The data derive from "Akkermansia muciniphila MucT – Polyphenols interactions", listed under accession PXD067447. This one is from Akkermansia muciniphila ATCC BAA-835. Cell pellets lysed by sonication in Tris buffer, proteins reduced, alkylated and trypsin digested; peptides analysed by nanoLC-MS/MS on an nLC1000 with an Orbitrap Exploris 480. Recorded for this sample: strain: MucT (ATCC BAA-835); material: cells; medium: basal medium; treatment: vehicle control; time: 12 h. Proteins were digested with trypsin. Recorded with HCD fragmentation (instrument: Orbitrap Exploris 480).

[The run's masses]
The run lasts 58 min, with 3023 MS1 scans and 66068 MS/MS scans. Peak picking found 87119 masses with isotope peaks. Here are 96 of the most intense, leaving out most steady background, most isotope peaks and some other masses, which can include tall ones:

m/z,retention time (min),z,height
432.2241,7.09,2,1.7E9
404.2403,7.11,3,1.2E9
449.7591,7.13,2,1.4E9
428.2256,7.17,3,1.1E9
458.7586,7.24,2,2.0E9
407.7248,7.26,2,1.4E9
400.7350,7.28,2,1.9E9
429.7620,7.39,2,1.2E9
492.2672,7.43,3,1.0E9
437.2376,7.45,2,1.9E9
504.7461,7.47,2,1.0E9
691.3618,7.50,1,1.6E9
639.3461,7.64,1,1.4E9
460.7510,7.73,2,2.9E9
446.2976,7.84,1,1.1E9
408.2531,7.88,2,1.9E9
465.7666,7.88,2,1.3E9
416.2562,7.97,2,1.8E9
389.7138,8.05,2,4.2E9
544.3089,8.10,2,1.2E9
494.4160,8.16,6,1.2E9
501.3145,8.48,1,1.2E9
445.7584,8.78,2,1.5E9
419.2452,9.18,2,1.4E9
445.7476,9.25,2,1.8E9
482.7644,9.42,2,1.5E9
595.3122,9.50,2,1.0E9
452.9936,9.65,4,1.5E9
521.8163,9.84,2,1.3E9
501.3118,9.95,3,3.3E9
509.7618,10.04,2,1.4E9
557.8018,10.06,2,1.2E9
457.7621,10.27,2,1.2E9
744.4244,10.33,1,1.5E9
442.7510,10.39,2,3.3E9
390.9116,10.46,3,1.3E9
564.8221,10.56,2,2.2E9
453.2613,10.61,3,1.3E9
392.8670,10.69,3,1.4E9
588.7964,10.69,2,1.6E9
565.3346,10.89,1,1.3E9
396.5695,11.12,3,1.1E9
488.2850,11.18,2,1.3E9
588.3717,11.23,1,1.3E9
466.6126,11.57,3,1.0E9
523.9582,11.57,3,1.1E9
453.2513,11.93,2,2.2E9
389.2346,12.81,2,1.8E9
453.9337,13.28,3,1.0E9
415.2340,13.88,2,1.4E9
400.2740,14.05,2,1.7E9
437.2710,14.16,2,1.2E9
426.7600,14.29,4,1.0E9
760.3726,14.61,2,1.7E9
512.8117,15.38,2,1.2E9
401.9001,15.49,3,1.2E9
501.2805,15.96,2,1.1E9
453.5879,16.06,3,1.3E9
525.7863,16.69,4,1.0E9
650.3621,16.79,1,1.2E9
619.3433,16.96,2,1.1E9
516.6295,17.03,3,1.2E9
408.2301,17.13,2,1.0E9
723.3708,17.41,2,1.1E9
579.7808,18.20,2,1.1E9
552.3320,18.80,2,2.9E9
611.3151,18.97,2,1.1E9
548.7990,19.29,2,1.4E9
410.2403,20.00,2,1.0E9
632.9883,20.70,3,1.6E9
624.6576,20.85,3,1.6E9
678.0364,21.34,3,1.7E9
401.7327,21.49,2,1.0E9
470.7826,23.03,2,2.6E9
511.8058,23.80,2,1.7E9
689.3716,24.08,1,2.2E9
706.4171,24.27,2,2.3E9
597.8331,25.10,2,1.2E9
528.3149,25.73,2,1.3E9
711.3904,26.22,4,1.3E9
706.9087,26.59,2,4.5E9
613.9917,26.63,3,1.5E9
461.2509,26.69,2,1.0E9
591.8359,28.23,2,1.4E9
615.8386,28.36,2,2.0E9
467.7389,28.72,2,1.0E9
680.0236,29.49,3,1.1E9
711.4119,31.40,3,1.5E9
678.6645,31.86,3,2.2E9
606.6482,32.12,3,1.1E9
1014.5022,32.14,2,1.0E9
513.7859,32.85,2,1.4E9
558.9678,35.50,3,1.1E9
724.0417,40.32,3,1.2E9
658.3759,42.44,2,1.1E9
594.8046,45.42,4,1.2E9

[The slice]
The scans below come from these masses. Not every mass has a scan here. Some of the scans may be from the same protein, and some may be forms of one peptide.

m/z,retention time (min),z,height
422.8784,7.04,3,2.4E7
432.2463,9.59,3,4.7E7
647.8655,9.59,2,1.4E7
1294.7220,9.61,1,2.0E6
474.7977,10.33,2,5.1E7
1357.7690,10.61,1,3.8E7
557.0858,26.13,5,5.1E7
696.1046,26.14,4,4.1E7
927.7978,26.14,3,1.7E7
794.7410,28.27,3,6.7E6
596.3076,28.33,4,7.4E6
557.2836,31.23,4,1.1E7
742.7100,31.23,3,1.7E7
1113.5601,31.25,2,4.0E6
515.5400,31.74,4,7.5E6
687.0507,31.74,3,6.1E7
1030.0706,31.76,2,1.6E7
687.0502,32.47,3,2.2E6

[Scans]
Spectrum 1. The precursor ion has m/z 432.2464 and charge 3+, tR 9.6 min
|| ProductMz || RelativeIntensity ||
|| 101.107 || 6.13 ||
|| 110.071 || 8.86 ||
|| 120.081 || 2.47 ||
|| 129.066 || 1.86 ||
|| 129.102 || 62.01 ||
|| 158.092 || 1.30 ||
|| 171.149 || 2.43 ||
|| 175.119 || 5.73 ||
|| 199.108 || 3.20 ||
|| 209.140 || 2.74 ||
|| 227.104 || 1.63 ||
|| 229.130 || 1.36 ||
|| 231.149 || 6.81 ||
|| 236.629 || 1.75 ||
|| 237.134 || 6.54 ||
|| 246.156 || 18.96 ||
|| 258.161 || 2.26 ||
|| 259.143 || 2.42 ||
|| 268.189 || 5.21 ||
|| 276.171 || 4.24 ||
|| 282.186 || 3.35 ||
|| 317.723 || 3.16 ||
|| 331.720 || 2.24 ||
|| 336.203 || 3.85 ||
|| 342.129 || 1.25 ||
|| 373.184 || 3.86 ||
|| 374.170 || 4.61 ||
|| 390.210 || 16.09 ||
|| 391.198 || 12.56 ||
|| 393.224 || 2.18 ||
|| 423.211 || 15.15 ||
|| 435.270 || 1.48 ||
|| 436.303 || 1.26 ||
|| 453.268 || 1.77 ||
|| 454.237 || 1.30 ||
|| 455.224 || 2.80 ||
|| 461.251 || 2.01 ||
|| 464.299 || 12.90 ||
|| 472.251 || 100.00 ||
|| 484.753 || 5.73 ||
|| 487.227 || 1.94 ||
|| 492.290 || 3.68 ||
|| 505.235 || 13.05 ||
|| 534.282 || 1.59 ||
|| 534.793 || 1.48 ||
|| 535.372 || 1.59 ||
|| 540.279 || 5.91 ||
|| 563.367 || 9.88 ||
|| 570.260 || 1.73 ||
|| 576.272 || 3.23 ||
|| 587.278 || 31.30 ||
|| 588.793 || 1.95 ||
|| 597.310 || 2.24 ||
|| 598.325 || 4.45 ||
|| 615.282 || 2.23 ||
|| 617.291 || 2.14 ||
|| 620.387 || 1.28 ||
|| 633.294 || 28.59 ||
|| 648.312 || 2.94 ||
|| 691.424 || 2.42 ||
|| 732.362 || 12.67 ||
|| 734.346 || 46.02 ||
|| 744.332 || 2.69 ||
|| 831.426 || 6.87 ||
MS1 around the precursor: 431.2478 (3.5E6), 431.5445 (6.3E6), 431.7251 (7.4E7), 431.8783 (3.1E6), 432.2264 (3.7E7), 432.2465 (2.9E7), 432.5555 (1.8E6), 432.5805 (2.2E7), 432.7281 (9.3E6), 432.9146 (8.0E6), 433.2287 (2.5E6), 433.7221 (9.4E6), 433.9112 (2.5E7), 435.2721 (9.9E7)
Peptide matches:
1. VKVHVVGADGTGR, probability 0.99
Ions assigned:
mz,ion
101.107,imm. K
110.071,imm. H
158.092,y1-NH3
175.119,y1
282.186,b5^2
331.720,b6^2
336.203,internal VHV
373.184,y4-NH3
390.210,y4
393.224,internal HVVG
435.270,internal VHVV
436.303,a4
453.268,b9^2
464.299,b4
484.753,y10^2
487.227,y5-H2O
505.235,y5
534.282,y11^2
535.372,a5
563.367,b5
576.272,y6
598.325,y12^2
615.282,y7-H2O
633.294,y7
732.362,y8
831.426,y9
Likely also present: KFDPEAR (2+), giving y2 246.156, b2 276.171, b3 391.198, y4 472.251, y5 587.278, b5 617.291, y6 734.346

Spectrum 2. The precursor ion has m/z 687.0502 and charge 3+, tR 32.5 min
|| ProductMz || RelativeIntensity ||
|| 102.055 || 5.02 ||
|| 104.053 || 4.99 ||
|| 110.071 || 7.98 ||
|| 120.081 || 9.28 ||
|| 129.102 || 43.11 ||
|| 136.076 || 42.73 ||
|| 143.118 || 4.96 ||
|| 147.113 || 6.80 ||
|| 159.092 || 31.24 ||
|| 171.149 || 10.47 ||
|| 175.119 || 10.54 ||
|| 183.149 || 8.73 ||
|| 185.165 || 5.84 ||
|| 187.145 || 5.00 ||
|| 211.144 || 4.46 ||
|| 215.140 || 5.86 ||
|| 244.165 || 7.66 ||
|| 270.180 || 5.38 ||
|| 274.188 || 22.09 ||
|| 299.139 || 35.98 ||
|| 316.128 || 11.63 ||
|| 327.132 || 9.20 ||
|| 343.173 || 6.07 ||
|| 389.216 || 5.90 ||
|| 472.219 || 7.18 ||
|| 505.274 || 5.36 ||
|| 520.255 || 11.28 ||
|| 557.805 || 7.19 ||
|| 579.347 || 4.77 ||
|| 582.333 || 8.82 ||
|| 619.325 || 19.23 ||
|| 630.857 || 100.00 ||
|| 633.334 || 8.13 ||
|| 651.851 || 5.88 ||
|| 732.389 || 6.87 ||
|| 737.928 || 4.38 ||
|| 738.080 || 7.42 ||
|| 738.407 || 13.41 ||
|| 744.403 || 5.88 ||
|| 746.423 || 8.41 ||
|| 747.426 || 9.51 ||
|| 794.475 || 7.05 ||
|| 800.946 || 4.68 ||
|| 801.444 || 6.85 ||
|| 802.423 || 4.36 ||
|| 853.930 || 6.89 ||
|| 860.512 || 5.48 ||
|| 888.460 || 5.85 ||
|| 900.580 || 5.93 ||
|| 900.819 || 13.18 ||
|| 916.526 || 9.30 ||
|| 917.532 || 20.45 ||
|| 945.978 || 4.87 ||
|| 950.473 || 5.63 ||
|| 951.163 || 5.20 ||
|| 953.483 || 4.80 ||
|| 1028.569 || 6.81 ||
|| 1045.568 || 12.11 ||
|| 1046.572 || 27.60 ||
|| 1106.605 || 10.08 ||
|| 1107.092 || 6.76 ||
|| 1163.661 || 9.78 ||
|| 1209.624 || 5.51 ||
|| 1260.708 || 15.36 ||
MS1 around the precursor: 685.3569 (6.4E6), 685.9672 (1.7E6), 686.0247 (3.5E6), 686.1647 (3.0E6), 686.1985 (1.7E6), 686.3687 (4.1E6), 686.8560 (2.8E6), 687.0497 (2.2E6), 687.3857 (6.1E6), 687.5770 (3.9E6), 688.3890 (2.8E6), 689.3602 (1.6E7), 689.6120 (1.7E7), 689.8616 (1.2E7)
Peptide matches:
1. GVWEITLPPDALAHGQKVK, probability 0.90
Ions assigned:
mz,ion
102.055,imm. E
110.071,imm. H
129.102,a2
147.113,y1
159.092,imm. W
343.173,b3
472.219,b4
582.333,y11^2
630.857,y12^2
737.928,y14^2
794.475,y15^2
1163.661,y11
1260.708,y12

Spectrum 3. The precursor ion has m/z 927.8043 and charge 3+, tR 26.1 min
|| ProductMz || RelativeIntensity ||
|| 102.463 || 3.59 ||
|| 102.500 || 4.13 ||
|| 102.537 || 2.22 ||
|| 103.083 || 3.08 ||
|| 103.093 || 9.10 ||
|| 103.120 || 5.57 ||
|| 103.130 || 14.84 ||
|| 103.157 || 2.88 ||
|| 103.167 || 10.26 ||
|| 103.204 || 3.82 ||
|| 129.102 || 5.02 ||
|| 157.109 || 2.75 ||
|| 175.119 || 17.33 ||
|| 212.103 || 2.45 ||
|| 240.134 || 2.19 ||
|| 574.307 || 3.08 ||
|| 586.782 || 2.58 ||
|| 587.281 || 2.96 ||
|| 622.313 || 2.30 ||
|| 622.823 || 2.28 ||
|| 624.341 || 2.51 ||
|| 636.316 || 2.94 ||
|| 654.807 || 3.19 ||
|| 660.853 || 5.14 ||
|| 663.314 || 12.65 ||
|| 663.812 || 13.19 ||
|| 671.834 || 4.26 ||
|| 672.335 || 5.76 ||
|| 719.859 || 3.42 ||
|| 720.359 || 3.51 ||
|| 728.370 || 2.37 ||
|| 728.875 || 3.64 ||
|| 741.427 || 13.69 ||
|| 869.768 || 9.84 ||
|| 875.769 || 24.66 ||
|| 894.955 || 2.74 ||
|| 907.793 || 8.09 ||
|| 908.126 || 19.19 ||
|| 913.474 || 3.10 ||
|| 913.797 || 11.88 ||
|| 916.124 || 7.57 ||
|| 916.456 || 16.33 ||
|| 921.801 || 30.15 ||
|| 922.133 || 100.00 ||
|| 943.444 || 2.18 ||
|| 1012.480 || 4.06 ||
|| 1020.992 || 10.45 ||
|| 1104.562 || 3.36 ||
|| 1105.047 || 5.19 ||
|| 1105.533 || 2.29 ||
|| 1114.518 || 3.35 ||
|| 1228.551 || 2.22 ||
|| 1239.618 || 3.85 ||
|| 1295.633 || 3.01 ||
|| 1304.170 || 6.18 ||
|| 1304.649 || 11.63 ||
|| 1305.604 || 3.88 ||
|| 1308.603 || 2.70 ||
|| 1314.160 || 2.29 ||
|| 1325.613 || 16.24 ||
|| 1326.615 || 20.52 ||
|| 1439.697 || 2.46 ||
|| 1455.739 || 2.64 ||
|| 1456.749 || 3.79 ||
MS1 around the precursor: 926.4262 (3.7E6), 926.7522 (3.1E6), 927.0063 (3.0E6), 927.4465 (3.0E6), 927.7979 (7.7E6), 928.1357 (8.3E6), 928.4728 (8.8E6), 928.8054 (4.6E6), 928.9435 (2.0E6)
Peptide matches:
1. RVSLIGDFNGWNRESHPLERNER, probability 0.60
Ions assigned:
mz,ion
157.109,y1-H2O
175.119,y1
574.307,y4
671.834,b12-NH3^2
672.335,b12-NH3^2 13C
741.427,b7
875.769,y22^3
913.474,y7
921.801,parent-H2O^3
922.133,parent-NH3^3
1012.480,y16-NH3^2
1020.992,y16^2
1104.562,b19^2
1239.618,b21^2
1295.633,b22-NH3^2
1304.170,b22^2
1304.649,y22-NH3^2

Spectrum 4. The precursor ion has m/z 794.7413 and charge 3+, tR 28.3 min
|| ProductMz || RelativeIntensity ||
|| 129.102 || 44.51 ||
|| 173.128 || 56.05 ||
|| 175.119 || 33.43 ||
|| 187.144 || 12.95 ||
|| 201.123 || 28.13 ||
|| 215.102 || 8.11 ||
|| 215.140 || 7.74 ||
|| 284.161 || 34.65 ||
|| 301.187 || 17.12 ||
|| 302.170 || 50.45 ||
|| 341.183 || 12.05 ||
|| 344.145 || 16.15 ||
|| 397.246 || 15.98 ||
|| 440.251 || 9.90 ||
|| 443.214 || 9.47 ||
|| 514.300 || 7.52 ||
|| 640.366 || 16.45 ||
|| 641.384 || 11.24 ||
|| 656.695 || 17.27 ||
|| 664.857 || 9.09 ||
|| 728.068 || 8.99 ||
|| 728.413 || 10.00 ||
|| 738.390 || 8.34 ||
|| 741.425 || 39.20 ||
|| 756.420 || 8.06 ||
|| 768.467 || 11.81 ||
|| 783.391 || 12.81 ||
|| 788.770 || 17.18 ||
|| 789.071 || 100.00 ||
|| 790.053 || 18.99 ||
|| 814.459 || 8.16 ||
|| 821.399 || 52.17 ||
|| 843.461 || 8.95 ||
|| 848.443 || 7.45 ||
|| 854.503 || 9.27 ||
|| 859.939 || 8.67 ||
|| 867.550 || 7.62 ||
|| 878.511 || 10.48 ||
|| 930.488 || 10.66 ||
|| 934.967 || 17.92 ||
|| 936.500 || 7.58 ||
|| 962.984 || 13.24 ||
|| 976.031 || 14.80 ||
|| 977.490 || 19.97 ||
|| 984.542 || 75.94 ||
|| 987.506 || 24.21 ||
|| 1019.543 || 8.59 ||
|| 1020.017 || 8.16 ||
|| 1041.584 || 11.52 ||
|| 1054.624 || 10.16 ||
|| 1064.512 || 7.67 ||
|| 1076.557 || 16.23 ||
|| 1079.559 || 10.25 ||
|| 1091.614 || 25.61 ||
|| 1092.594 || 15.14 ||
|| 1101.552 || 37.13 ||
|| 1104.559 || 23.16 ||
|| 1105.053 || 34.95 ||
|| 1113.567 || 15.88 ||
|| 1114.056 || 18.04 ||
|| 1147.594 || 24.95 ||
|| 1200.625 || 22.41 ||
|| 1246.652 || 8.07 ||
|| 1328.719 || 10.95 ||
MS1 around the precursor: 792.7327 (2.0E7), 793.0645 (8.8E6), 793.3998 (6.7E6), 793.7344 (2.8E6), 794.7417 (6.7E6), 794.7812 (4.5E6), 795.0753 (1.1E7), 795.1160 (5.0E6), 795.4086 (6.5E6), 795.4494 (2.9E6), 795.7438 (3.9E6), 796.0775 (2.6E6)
Peptide matches:
1. RVSLIGDFNGWNRESHPLER, probability 0.90
Ions assigned:
mz,ion
175.119,y1
514.300,y4
738.390,y6
741.425,b7
789.071,parent-NH3^3
821.399,y13^2
934.967,b16^2
984.542,b9-H2O
1104.559,b19^2
1105.053,y19-NH3^2
1113.567,y19^2
Likely also present: SITLPDKVTVKVNGSSVQVEGPK (3+), giving b2 201.123, y3 301.187, b3 302.170, y8 843.461, b8 854.503, y9 930.488, y10 987.506, b10 1054.624, y11 1101.552, y12 1200.625, y13 1328.719

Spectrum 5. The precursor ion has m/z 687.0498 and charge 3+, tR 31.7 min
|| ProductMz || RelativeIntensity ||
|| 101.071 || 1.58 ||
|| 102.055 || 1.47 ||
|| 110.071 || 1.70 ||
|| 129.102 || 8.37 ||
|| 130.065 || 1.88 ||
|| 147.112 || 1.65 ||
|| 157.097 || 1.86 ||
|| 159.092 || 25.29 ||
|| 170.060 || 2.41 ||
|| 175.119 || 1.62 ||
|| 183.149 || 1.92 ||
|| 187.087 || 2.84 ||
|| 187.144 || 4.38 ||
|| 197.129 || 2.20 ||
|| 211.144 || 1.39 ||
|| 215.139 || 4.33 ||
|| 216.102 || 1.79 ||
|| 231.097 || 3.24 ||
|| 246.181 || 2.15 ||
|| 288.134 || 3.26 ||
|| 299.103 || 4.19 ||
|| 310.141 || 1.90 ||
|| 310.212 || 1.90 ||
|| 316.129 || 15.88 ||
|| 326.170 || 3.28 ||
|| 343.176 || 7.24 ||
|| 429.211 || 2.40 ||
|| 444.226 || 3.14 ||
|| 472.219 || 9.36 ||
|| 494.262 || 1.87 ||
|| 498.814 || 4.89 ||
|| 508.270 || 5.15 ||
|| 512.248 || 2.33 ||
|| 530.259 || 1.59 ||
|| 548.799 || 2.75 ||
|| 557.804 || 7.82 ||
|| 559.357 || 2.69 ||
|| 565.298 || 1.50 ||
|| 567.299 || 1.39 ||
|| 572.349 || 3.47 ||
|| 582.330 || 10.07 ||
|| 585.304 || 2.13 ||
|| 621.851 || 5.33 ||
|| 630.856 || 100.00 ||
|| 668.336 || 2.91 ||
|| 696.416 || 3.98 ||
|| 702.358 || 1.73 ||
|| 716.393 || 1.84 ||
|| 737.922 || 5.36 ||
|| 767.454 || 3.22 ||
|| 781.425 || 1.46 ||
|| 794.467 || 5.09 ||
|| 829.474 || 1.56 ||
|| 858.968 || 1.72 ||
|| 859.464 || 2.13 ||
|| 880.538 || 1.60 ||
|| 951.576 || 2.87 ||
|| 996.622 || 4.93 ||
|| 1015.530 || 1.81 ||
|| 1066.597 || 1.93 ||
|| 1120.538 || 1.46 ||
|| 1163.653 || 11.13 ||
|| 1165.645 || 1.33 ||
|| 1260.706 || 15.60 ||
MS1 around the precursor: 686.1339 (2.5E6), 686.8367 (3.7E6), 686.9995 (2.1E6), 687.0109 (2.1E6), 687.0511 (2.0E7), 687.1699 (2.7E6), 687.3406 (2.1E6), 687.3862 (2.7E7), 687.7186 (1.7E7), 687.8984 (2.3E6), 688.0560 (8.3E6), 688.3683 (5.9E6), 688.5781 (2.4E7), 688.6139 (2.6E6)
Same precursor as scan 2. The peaks in common include that scan's b4, y1, y11, y11^2, y12, y12^2, y14^2 and y15^2.
Peptide matches:
1. GVWEITLPPDALAHGQKVK, probability 0.99
Ions assigned:
mz,ion
101.071,imm. Q
102.055,imm. E
110.071,imm. H
129.102,a2
147.112,y1
157.097,b2
159.092,imm. W
183.149,internal LP-CO
187.144,internal IT-CO
197.129,internal IT-H2O
211.144,internal LP
215.139,internal IT
246.181,y2
288.134,internal WE-CO
310.141,internal PPD
316.129,internal WE
343.176,b3
429.211,internal WEI
444.226,a4
472.219,b4
494.262,internal PPDAL
530.259,internal WEIT
559.357,y5
565.298,internal PPDALA
582.330,y11^2
585.304,b5
621.851,y12-H2O^2
630.856,y12^2
668.336,b6-H2O
696.416,y6
737.922,y14^2
767.454,y7
781.425,b7-H2O
794.467,y15^2
880.538,y8
951.576,y9
1066.597,y10
1163.653,y11
1260.706,y12

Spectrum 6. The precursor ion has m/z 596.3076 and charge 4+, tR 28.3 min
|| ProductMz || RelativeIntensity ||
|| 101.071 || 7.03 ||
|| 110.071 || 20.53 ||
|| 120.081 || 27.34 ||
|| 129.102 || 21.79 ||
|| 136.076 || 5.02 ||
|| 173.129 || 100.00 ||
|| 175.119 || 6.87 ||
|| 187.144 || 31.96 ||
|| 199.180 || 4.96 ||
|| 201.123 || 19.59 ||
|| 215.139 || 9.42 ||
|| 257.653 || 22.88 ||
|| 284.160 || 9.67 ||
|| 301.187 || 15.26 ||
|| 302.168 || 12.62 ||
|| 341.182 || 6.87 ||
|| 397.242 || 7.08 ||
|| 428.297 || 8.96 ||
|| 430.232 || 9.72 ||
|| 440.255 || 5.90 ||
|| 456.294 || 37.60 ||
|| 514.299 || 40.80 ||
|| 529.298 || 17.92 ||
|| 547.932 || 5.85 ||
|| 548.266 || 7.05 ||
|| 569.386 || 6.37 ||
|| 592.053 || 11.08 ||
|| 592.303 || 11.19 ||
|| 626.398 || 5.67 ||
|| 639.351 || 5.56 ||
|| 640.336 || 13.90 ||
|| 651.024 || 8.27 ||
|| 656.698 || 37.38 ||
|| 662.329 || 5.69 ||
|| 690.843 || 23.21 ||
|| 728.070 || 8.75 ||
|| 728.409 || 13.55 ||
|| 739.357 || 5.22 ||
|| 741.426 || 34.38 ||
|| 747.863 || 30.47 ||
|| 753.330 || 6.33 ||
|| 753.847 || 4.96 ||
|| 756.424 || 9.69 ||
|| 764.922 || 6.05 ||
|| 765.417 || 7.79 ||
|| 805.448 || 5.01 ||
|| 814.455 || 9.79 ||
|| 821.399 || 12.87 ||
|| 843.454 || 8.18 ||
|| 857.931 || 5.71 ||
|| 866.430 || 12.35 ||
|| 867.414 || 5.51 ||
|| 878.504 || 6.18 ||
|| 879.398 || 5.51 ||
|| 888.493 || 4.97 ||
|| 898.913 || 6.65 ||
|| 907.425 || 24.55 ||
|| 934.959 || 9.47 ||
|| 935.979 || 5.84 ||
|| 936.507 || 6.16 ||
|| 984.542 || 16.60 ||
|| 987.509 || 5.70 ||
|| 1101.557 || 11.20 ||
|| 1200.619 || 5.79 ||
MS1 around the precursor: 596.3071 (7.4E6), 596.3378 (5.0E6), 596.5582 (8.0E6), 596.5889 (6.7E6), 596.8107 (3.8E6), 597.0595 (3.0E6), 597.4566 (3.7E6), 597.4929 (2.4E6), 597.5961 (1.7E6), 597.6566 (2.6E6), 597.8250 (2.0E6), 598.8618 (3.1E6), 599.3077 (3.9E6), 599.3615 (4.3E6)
Same neutral mass as scan 4, at another charge and at about the same time. Recurring here: that scan's b7, b16^2, y1, y4 and y13^2.
Peptide matches:
1. RVSLIGDFNGWNRESHPLER, probability 0.99
Ions assigned:
mz,ion
110.071,imm. H
120.081,b2-NH3^2
175.119,y1
257.653,y4^2
428.297,a4
456.294,b4
514.299,y4
547.932,y13^3
548.266,y13^3 13C
592.053,parent-NH3^4
592.303,parent-NH3^4 13C
626.398,b6
662.329,y10^2
690.843,y11^2
739.357,y12-NH3^2
741.426,b7
747.863,y12^2
821.399,y13^2
866.430,b15^2
888.493,b8
898.913,y15-NH3^2
907.425,y15^2
934.959,b16^2
Likely also present: SITLPDKVTVKVNGSSVQVEGPK (4+), giving b2 201.123, y3 301.187, y4 430.232, y5 529.298, y7 756.424, y8 843.454, y10 987.509, y11 1101.557, y12 1200.619

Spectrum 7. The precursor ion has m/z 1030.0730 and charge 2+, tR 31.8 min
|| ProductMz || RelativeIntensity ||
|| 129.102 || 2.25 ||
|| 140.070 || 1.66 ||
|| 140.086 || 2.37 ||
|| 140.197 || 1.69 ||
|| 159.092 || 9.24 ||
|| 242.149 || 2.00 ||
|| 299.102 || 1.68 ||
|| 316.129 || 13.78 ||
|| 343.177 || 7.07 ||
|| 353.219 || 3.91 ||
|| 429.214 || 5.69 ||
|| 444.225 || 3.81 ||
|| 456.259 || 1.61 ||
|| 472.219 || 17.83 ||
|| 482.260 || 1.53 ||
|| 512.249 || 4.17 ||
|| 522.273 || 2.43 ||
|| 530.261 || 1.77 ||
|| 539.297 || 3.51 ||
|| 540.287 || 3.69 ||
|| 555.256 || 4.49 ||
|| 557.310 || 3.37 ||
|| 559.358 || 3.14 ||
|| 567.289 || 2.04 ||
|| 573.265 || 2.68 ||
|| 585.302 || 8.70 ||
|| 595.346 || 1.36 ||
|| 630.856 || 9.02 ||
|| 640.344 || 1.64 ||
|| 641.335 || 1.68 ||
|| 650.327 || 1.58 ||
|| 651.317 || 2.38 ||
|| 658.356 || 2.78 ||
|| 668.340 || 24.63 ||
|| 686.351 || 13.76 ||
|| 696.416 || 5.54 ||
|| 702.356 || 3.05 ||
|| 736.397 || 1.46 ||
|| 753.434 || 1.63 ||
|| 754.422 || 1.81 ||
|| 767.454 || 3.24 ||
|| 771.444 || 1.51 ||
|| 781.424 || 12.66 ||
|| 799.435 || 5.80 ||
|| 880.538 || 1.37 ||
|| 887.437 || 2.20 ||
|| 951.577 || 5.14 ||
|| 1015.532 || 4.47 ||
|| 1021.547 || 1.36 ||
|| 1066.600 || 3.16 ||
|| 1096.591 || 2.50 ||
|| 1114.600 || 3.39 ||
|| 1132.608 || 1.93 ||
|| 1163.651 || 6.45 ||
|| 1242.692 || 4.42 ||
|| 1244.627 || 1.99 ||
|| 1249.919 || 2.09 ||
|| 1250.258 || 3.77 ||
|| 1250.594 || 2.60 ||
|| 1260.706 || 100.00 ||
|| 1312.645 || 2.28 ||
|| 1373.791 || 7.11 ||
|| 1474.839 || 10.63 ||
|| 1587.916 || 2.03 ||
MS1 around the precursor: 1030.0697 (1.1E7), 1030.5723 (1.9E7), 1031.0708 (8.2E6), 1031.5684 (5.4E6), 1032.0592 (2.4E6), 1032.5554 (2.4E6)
Same neutral mass as scan 2, in a different charge state. Shared peaks include scan 2's b3, b4, y11, y12 and y12^2.
Peptide matches:
1. GVWEITLPPDALAHGQKVK, probability 0.99
Ions assigned:
mz,ion
129.102,a2
159.092,imm. W
316.129,internal WE
343.177,b3
429.214,internal WEI
444.225,a4
472.219,b4
530.261,internal WEIT
557.310,a5
559.358,y5
567.289,b5-H2O
585.302,b5
630.856,y12^2
658.356,a6
668.340,b6-H2O
686.351,b6
696.416,y6
767.454,y7
771.444,a7
781.424,b7-H2O
799.435,b7
880.538,y8
951.577,y9
1066.600,y10
1163.651,y11
1242.692,y12-H2O
1260.706,y12
1373.791,y13
1474.839,y14
1587.916,y15

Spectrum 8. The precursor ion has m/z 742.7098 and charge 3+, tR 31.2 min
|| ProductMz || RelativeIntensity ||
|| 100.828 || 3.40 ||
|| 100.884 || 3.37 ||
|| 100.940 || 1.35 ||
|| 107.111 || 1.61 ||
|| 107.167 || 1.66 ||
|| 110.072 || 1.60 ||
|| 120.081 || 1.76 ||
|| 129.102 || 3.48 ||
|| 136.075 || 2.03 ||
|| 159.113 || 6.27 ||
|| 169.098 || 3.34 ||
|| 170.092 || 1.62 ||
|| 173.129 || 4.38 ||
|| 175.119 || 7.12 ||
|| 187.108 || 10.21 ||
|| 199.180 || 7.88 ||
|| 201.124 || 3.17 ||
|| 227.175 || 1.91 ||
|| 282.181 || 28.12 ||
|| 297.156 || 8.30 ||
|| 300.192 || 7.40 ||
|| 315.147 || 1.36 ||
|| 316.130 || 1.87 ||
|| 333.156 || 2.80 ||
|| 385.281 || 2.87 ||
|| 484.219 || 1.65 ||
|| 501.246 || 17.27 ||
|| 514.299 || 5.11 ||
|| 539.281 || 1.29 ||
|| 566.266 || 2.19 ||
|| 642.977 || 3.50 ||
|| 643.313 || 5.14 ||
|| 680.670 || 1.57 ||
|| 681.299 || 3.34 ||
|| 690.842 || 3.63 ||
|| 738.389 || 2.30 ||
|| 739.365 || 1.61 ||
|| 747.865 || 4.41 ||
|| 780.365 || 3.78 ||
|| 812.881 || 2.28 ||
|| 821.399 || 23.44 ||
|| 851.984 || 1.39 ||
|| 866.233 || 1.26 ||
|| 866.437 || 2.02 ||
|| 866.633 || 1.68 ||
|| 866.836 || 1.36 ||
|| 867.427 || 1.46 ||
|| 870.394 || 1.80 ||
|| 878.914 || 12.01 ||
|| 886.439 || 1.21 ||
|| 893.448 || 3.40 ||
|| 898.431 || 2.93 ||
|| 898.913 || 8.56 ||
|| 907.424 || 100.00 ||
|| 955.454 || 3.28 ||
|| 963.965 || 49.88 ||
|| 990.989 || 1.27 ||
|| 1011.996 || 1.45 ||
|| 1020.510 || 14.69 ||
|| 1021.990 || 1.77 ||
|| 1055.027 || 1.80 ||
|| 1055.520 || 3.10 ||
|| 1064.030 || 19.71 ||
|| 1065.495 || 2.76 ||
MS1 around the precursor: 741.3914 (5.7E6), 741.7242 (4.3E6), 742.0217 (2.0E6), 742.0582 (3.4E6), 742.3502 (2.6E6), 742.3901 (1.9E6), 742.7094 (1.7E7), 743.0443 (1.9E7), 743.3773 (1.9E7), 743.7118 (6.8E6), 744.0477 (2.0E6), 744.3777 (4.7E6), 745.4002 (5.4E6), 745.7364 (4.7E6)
Compared with scan 6, this peptide measures about 156.09 Da lighter. The peaks in common include scan 6's y1, y4, y11^2, y12^2, y13^2 and y15^2. Moved by the same mass: that scan's b4 to 300.192 (b3 here).
Peptide matches:
1. VSLIGDFNGWNRESHPLER, probability 0.99
Ions assigned:
mz,ion
110.072,imm. H
120.081,imm. F
159.113,a2
169.098,b2-H2O
173.129,internal SL-CO
175.119,y1
187.108,b2
199.180,internal LI-CO
201.124,internal SL
227.175,internal LI
282.181,b3-H2O
300.192,b3
514.299,y4
642.977,y16^3
643.313,y16^3 13C
680.670,y17^3
690.842,y11^2
738.389,y6
747.865,y12^2
812.881,y13-NH3^2
821.399,y13^2
867.427,y7
870.394,y14-NH3^2
878.914,y14^2
886.439,b9-NH3
898.913,y15-NH3^2
907.424,y15^2
955.454,y16-NH3^2
963.965,y16^2
1011.996,y17-NH3^2
1020.510,y17^2
1055.027,y18-H2O^2
1055.520,y18-NH3^2
1064.030,y18^2

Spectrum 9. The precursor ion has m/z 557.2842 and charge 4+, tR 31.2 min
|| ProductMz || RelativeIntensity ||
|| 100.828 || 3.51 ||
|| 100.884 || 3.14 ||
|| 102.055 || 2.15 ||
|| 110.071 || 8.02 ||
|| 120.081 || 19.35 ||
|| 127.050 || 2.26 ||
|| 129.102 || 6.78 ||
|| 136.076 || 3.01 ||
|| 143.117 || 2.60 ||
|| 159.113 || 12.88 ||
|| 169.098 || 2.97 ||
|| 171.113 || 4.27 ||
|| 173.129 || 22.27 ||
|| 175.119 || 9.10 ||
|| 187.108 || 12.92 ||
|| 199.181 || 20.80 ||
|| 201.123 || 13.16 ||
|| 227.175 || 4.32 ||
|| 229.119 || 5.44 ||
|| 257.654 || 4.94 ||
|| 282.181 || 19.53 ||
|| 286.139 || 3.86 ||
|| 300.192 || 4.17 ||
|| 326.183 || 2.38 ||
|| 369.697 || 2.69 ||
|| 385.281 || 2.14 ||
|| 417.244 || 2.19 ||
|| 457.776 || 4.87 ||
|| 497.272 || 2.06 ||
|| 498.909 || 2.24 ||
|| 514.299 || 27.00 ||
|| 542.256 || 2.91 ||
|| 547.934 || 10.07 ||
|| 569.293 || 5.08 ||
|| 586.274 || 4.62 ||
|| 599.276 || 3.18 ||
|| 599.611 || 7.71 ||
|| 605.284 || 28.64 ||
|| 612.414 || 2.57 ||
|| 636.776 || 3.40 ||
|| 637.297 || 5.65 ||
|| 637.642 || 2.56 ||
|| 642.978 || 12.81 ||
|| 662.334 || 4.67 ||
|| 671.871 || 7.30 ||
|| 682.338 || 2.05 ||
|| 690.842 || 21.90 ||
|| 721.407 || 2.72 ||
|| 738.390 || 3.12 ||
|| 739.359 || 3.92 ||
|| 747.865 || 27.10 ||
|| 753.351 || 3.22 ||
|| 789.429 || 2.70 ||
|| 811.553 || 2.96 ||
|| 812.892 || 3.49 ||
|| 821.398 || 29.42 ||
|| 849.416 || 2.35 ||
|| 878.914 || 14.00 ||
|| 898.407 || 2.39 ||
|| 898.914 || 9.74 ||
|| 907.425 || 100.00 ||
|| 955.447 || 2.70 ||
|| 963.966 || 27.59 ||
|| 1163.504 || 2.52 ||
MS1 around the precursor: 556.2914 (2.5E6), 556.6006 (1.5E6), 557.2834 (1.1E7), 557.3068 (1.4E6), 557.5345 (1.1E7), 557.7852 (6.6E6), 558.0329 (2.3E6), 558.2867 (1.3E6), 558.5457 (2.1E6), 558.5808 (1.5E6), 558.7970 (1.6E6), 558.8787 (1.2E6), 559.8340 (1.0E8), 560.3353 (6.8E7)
Same neutral mass as scan 8, at another charge and at about the same time. The peaks in common include that scan's y6, y11^2, y12^2, y13^2, y14^2, y15^2, y16^2 and y16^3.
Peptide matches:
1. VSLIGDFNGWNRESHPLER, probability 0.99
Ions assigned:
mz,ion
102.055,imm. E
110.071,imm. H
120.081,imm. F
143.117,internal IG-CO
159.113,a2
169.098,b2-H2O
171.113,internal IG
173.129,internal SL-CO
175.119,y1
187.108,b2
199.181,internal LI-CO
201.123,internal SL
227.175,internal LI
257.654,y4^2
282.181,b3-H2O
286.139,internal IGD
300.192,b3
326.183,y5^2
369.697,y6^2
417.244,y3
497.272,y4-NH3
498.909,y12^3
514.299,y4
547.934,y13^3
569.293,y9^2
586.274,y14^3
605.284,y15^3
642.978,y16^3
662.334,y10^2
690.842,y11^2
738.390,y6
747.865,y12^2
812.892,y13-NH3^2
821.398,y13^2
849.416,y7-H2O
878.914,y14^2
898.914,y15-NH3^2
907.425,y15^2
955.447,y16-NH3^2
963.966,y16^2

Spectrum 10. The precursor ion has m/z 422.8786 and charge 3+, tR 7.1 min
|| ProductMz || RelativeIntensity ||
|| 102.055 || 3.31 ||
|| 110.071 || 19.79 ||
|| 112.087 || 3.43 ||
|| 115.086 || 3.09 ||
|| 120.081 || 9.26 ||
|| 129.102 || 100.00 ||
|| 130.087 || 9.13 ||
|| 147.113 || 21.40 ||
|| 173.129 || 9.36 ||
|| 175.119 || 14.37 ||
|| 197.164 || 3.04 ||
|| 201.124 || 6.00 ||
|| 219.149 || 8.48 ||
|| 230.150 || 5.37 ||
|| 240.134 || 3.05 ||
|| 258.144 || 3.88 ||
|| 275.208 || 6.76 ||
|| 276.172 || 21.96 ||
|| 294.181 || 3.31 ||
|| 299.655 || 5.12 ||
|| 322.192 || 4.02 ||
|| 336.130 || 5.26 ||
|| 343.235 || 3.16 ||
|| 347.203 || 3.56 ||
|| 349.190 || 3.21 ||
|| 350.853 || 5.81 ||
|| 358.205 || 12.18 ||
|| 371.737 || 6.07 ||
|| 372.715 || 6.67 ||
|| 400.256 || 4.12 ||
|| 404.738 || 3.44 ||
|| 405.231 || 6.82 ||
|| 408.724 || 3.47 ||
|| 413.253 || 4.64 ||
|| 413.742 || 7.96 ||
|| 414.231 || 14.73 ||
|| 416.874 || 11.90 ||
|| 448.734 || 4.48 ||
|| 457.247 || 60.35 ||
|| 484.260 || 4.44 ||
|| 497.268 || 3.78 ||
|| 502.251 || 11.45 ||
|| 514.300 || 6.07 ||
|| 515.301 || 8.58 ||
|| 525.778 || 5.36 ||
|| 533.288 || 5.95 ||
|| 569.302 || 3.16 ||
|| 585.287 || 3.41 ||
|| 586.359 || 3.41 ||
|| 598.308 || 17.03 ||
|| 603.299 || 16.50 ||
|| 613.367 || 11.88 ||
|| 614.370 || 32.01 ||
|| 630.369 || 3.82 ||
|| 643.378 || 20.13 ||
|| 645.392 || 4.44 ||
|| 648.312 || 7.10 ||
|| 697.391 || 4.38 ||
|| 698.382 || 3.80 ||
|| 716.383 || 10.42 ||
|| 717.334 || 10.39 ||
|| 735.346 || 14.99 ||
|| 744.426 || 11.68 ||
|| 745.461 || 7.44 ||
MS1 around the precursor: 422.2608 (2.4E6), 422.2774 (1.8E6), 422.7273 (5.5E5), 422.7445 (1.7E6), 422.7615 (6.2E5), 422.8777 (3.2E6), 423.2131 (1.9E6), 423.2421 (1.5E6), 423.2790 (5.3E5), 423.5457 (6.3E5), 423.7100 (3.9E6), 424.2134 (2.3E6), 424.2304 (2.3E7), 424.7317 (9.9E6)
Peptide matches:
1. ESHPLERNER, probability 0.85
Ions assigned:
mz,ion
102.055,a1
110.071,imm. H
112.087,imm. R-NH3
175.119,y1
336.130,b3-H2O
350.853,y8^3
408.724,y6^2
416.874,parent-H2O^3
448.734,y7-NH3^2
457.247,y7^2
525.778,y8^2
569.302,y9^2

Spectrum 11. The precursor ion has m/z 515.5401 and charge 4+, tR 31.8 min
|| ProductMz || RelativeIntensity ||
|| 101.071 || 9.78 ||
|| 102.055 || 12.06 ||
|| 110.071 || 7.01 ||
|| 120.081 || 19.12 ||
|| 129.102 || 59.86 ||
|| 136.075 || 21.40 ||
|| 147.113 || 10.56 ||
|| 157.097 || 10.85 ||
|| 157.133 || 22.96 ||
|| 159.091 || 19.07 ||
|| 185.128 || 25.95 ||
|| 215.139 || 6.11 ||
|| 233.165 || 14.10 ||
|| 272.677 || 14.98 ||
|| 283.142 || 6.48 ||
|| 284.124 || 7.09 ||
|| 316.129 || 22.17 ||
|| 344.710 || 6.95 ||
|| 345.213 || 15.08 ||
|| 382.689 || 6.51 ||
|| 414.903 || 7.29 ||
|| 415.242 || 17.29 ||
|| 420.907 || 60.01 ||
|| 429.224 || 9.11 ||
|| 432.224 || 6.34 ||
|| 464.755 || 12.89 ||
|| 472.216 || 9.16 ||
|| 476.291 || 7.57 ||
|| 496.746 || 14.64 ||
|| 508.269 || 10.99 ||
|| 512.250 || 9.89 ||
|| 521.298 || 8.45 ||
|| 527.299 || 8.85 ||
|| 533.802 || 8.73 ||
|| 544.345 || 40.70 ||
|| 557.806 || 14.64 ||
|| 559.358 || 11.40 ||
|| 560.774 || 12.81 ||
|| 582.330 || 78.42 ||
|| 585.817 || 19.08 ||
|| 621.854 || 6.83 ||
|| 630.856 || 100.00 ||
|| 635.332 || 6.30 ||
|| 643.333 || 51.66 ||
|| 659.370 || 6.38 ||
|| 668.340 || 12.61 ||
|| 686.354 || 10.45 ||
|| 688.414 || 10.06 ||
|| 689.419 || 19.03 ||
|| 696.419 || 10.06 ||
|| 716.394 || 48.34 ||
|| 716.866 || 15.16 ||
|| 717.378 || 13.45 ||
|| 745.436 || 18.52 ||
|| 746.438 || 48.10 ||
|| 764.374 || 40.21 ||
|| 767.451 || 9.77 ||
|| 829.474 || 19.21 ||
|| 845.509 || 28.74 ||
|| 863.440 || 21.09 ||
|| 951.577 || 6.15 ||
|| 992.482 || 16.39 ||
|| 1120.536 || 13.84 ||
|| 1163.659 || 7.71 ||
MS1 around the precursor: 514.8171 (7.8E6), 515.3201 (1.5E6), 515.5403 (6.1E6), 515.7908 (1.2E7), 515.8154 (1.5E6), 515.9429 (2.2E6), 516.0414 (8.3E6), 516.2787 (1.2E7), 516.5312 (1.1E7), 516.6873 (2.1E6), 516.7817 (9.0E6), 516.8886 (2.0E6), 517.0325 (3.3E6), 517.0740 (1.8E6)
Same neutral mass as scan 7, at another charge and at about the same time. Recurring here: that scan's b4, b6, y5, y6, y7, y9, y11 and y12^2.
Peptide matches:
1. GVWEITLPPDALAHGQKVK, probability 0.99
Ions assigned:
mz,ion
101.071,imm. Q
102.055,imm. E
110.071,imm. H
129.102,a2
147.113,y1
157.097,b2
159.091,imm. W
284.124,internal PDA
420.907,y12^3
472.216,b4
476.291,y9^2
533.802,y10^2
559.358,y5
582.330,y11^2
621.854,y12-H2O^2
630.856,y12^2
668.340,b6-H2O
686.354,b6
696.419,y6
767.451,y7
951.577,y9
1163.659,y11

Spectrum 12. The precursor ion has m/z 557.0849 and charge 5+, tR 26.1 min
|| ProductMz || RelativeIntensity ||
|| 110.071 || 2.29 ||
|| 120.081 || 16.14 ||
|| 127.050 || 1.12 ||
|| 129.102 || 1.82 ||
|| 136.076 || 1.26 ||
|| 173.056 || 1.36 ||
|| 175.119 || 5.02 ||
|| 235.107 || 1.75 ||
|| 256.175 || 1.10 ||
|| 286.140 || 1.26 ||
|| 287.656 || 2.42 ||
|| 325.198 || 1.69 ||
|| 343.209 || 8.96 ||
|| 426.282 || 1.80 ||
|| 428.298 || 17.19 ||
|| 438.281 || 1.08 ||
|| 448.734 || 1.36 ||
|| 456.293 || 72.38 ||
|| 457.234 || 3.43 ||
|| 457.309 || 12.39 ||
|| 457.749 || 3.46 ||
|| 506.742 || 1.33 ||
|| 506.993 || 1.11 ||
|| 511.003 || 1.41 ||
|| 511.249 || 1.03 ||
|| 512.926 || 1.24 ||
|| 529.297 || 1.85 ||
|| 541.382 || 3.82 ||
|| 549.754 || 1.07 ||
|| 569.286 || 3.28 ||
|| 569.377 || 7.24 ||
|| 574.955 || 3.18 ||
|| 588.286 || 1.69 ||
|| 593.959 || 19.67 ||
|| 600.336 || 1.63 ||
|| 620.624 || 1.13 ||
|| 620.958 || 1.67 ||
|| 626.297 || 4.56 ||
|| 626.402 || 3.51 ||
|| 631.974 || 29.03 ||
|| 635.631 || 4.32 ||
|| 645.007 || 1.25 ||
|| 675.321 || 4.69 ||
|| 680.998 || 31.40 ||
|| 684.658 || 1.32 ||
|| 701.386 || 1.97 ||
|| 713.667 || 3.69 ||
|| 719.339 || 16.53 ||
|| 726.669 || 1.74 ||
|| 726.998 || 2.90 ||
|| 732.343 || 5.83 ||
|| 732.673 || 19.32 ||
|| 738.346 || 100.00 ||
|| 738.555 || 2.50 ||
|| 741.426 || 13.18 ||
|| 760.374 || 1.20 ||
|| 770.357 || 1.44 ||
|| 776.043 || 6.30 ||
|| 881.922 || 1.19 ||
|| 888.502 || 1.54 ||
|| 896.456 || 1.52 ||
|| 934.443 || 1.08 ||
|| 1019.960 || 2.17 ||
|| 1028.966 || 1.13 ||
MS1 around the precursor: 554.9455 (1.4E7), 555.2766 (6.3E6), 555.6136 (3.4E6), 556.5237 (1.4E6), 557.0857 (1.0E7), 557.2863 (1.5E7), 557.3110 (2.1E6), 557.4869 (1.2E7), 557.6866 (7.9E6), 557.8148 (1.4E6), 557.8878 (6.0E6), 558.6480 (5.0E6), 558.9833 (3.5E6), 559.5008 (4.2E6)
Relative to scan 6, this peptide measures about 399.19 Da heavier. Shared peaks include scan 6's b4, b6, b7, b8 and y1. Shifted by that mass, divided by the ion's charge: that scan's y13^3 to 680.998 (y16^3 here).
Peptide matches:
1. RVSLIGDFNGWNRESHPLERNER, probability 0.99
Ions assigned:
mz,ion
110.071,imm. H
120.081,b2-NH3^2
173.056,internal GD
175.119,y1
256.175,b2
286.140,internal IGD
287.656,y4^2
325.198,b3-H2O
343.209,b3
428.298,a4
438.281,b4-H2O
448.734,y7-NH3^2
456.293,b4
457.234,internal WNR
512.926,y12^3
541.382,a5
569.286,y9^2
569.377,b5
574.955,y13^3
593.959,y14^3
626.402,b6
631.974,y15^3
680.998,y16^3
719.339,y17^3
738.346,y18^3
741.426,b7
760.374,y12-NH3^2
776.043,y19^3
881.922,y14-NH3^2
888.502,b8
896.456,y7-NH3

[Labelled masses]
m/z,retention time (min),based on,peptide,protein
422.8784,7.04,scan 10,ESHPLERNER,"1,4-alpha-glucan branching enzyme (B2UML3)"
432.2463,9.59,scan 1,VKVHVVGADGTGR,"1,4-alpha-glucan branching enzyme (B2UML3)"
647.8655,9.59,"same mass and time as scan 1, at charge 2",VKVHVVGADGTGR,"1,4-alpha-glucan branching enzyme (B2UML3)"
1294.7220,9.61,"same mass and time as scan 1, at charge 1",VKVHVVGADGTGR,"1,4-alpha-glucan branching enzyme (B2UML3)"
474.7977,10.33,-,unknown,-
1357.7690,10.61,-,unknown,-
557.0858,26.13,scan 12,RVSLIGDFNGWNRESHPLERNER,"1,4-alpha-glucan branching enzyme (B2UML3)"
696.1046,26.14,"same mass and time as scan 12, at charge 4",RVSLIGDFNGWNRESHPLERNER,"1,4-alpha-glucan branching enzyme (B2UML3)"
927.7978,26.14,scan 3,RVSLIGDFNGWNRESHPLERNER (uncertain),"1,4-alpha-glucan branching enzyme (B2UML3), if the peptide is right"
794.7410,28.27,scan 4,RVSLIGDFNGWNRESHPLER,"1,4-alpha-glucan branching enzyme (B2UML3)"
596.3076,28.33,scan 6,RVSLIGDFNGWNRESHPLER,"1,4-alpha-glucan branching enzyme (B2UML3)"
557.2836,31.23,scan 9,VSLIGDFNGWNRESHPLER,"1,4-alpha-glucan branching enzyme (B2UML3)"
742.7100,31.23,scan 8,VSLIGDFNGWNRESHPLER,"1,4-alpha-glucan branching enzyme (B2UML3)"
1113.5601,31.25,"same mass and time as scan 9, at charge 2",VSLIGDFNGWNRESHPLER,"1,4-alpha-glucan branching enzyme (B2UML3)"
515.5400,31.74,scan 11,GVWEITLPPDALAHGQKVK,"1,4-alpha-glucan branching enzyme (B2UML3)"
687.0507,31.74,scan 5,GVWEITLPPDALAHGQKVK,"1,4-alpha-glucan branching enzyme (B2UML3)"
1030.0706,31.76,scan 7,GVWEITLPPDALAHGQKVK,"1,4-alpha-glucan branching enzyme (B2UML3)"
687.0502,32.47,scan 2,GVWEITLPPDALAHGQKVK,"1,4-alpha-glucan branching enzyme (B2UML3)"

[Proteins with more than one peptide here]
- Scans 1, 2, 4, 5, 6, 7, 8, 9, 10, 11 and 12: 6 peptides of 1,4-alpha-glucan branching enzyme (Amuc_1751, B2UML3). These scans cover residues 76-128 of its 678 residues. Scan 3 may belong here too.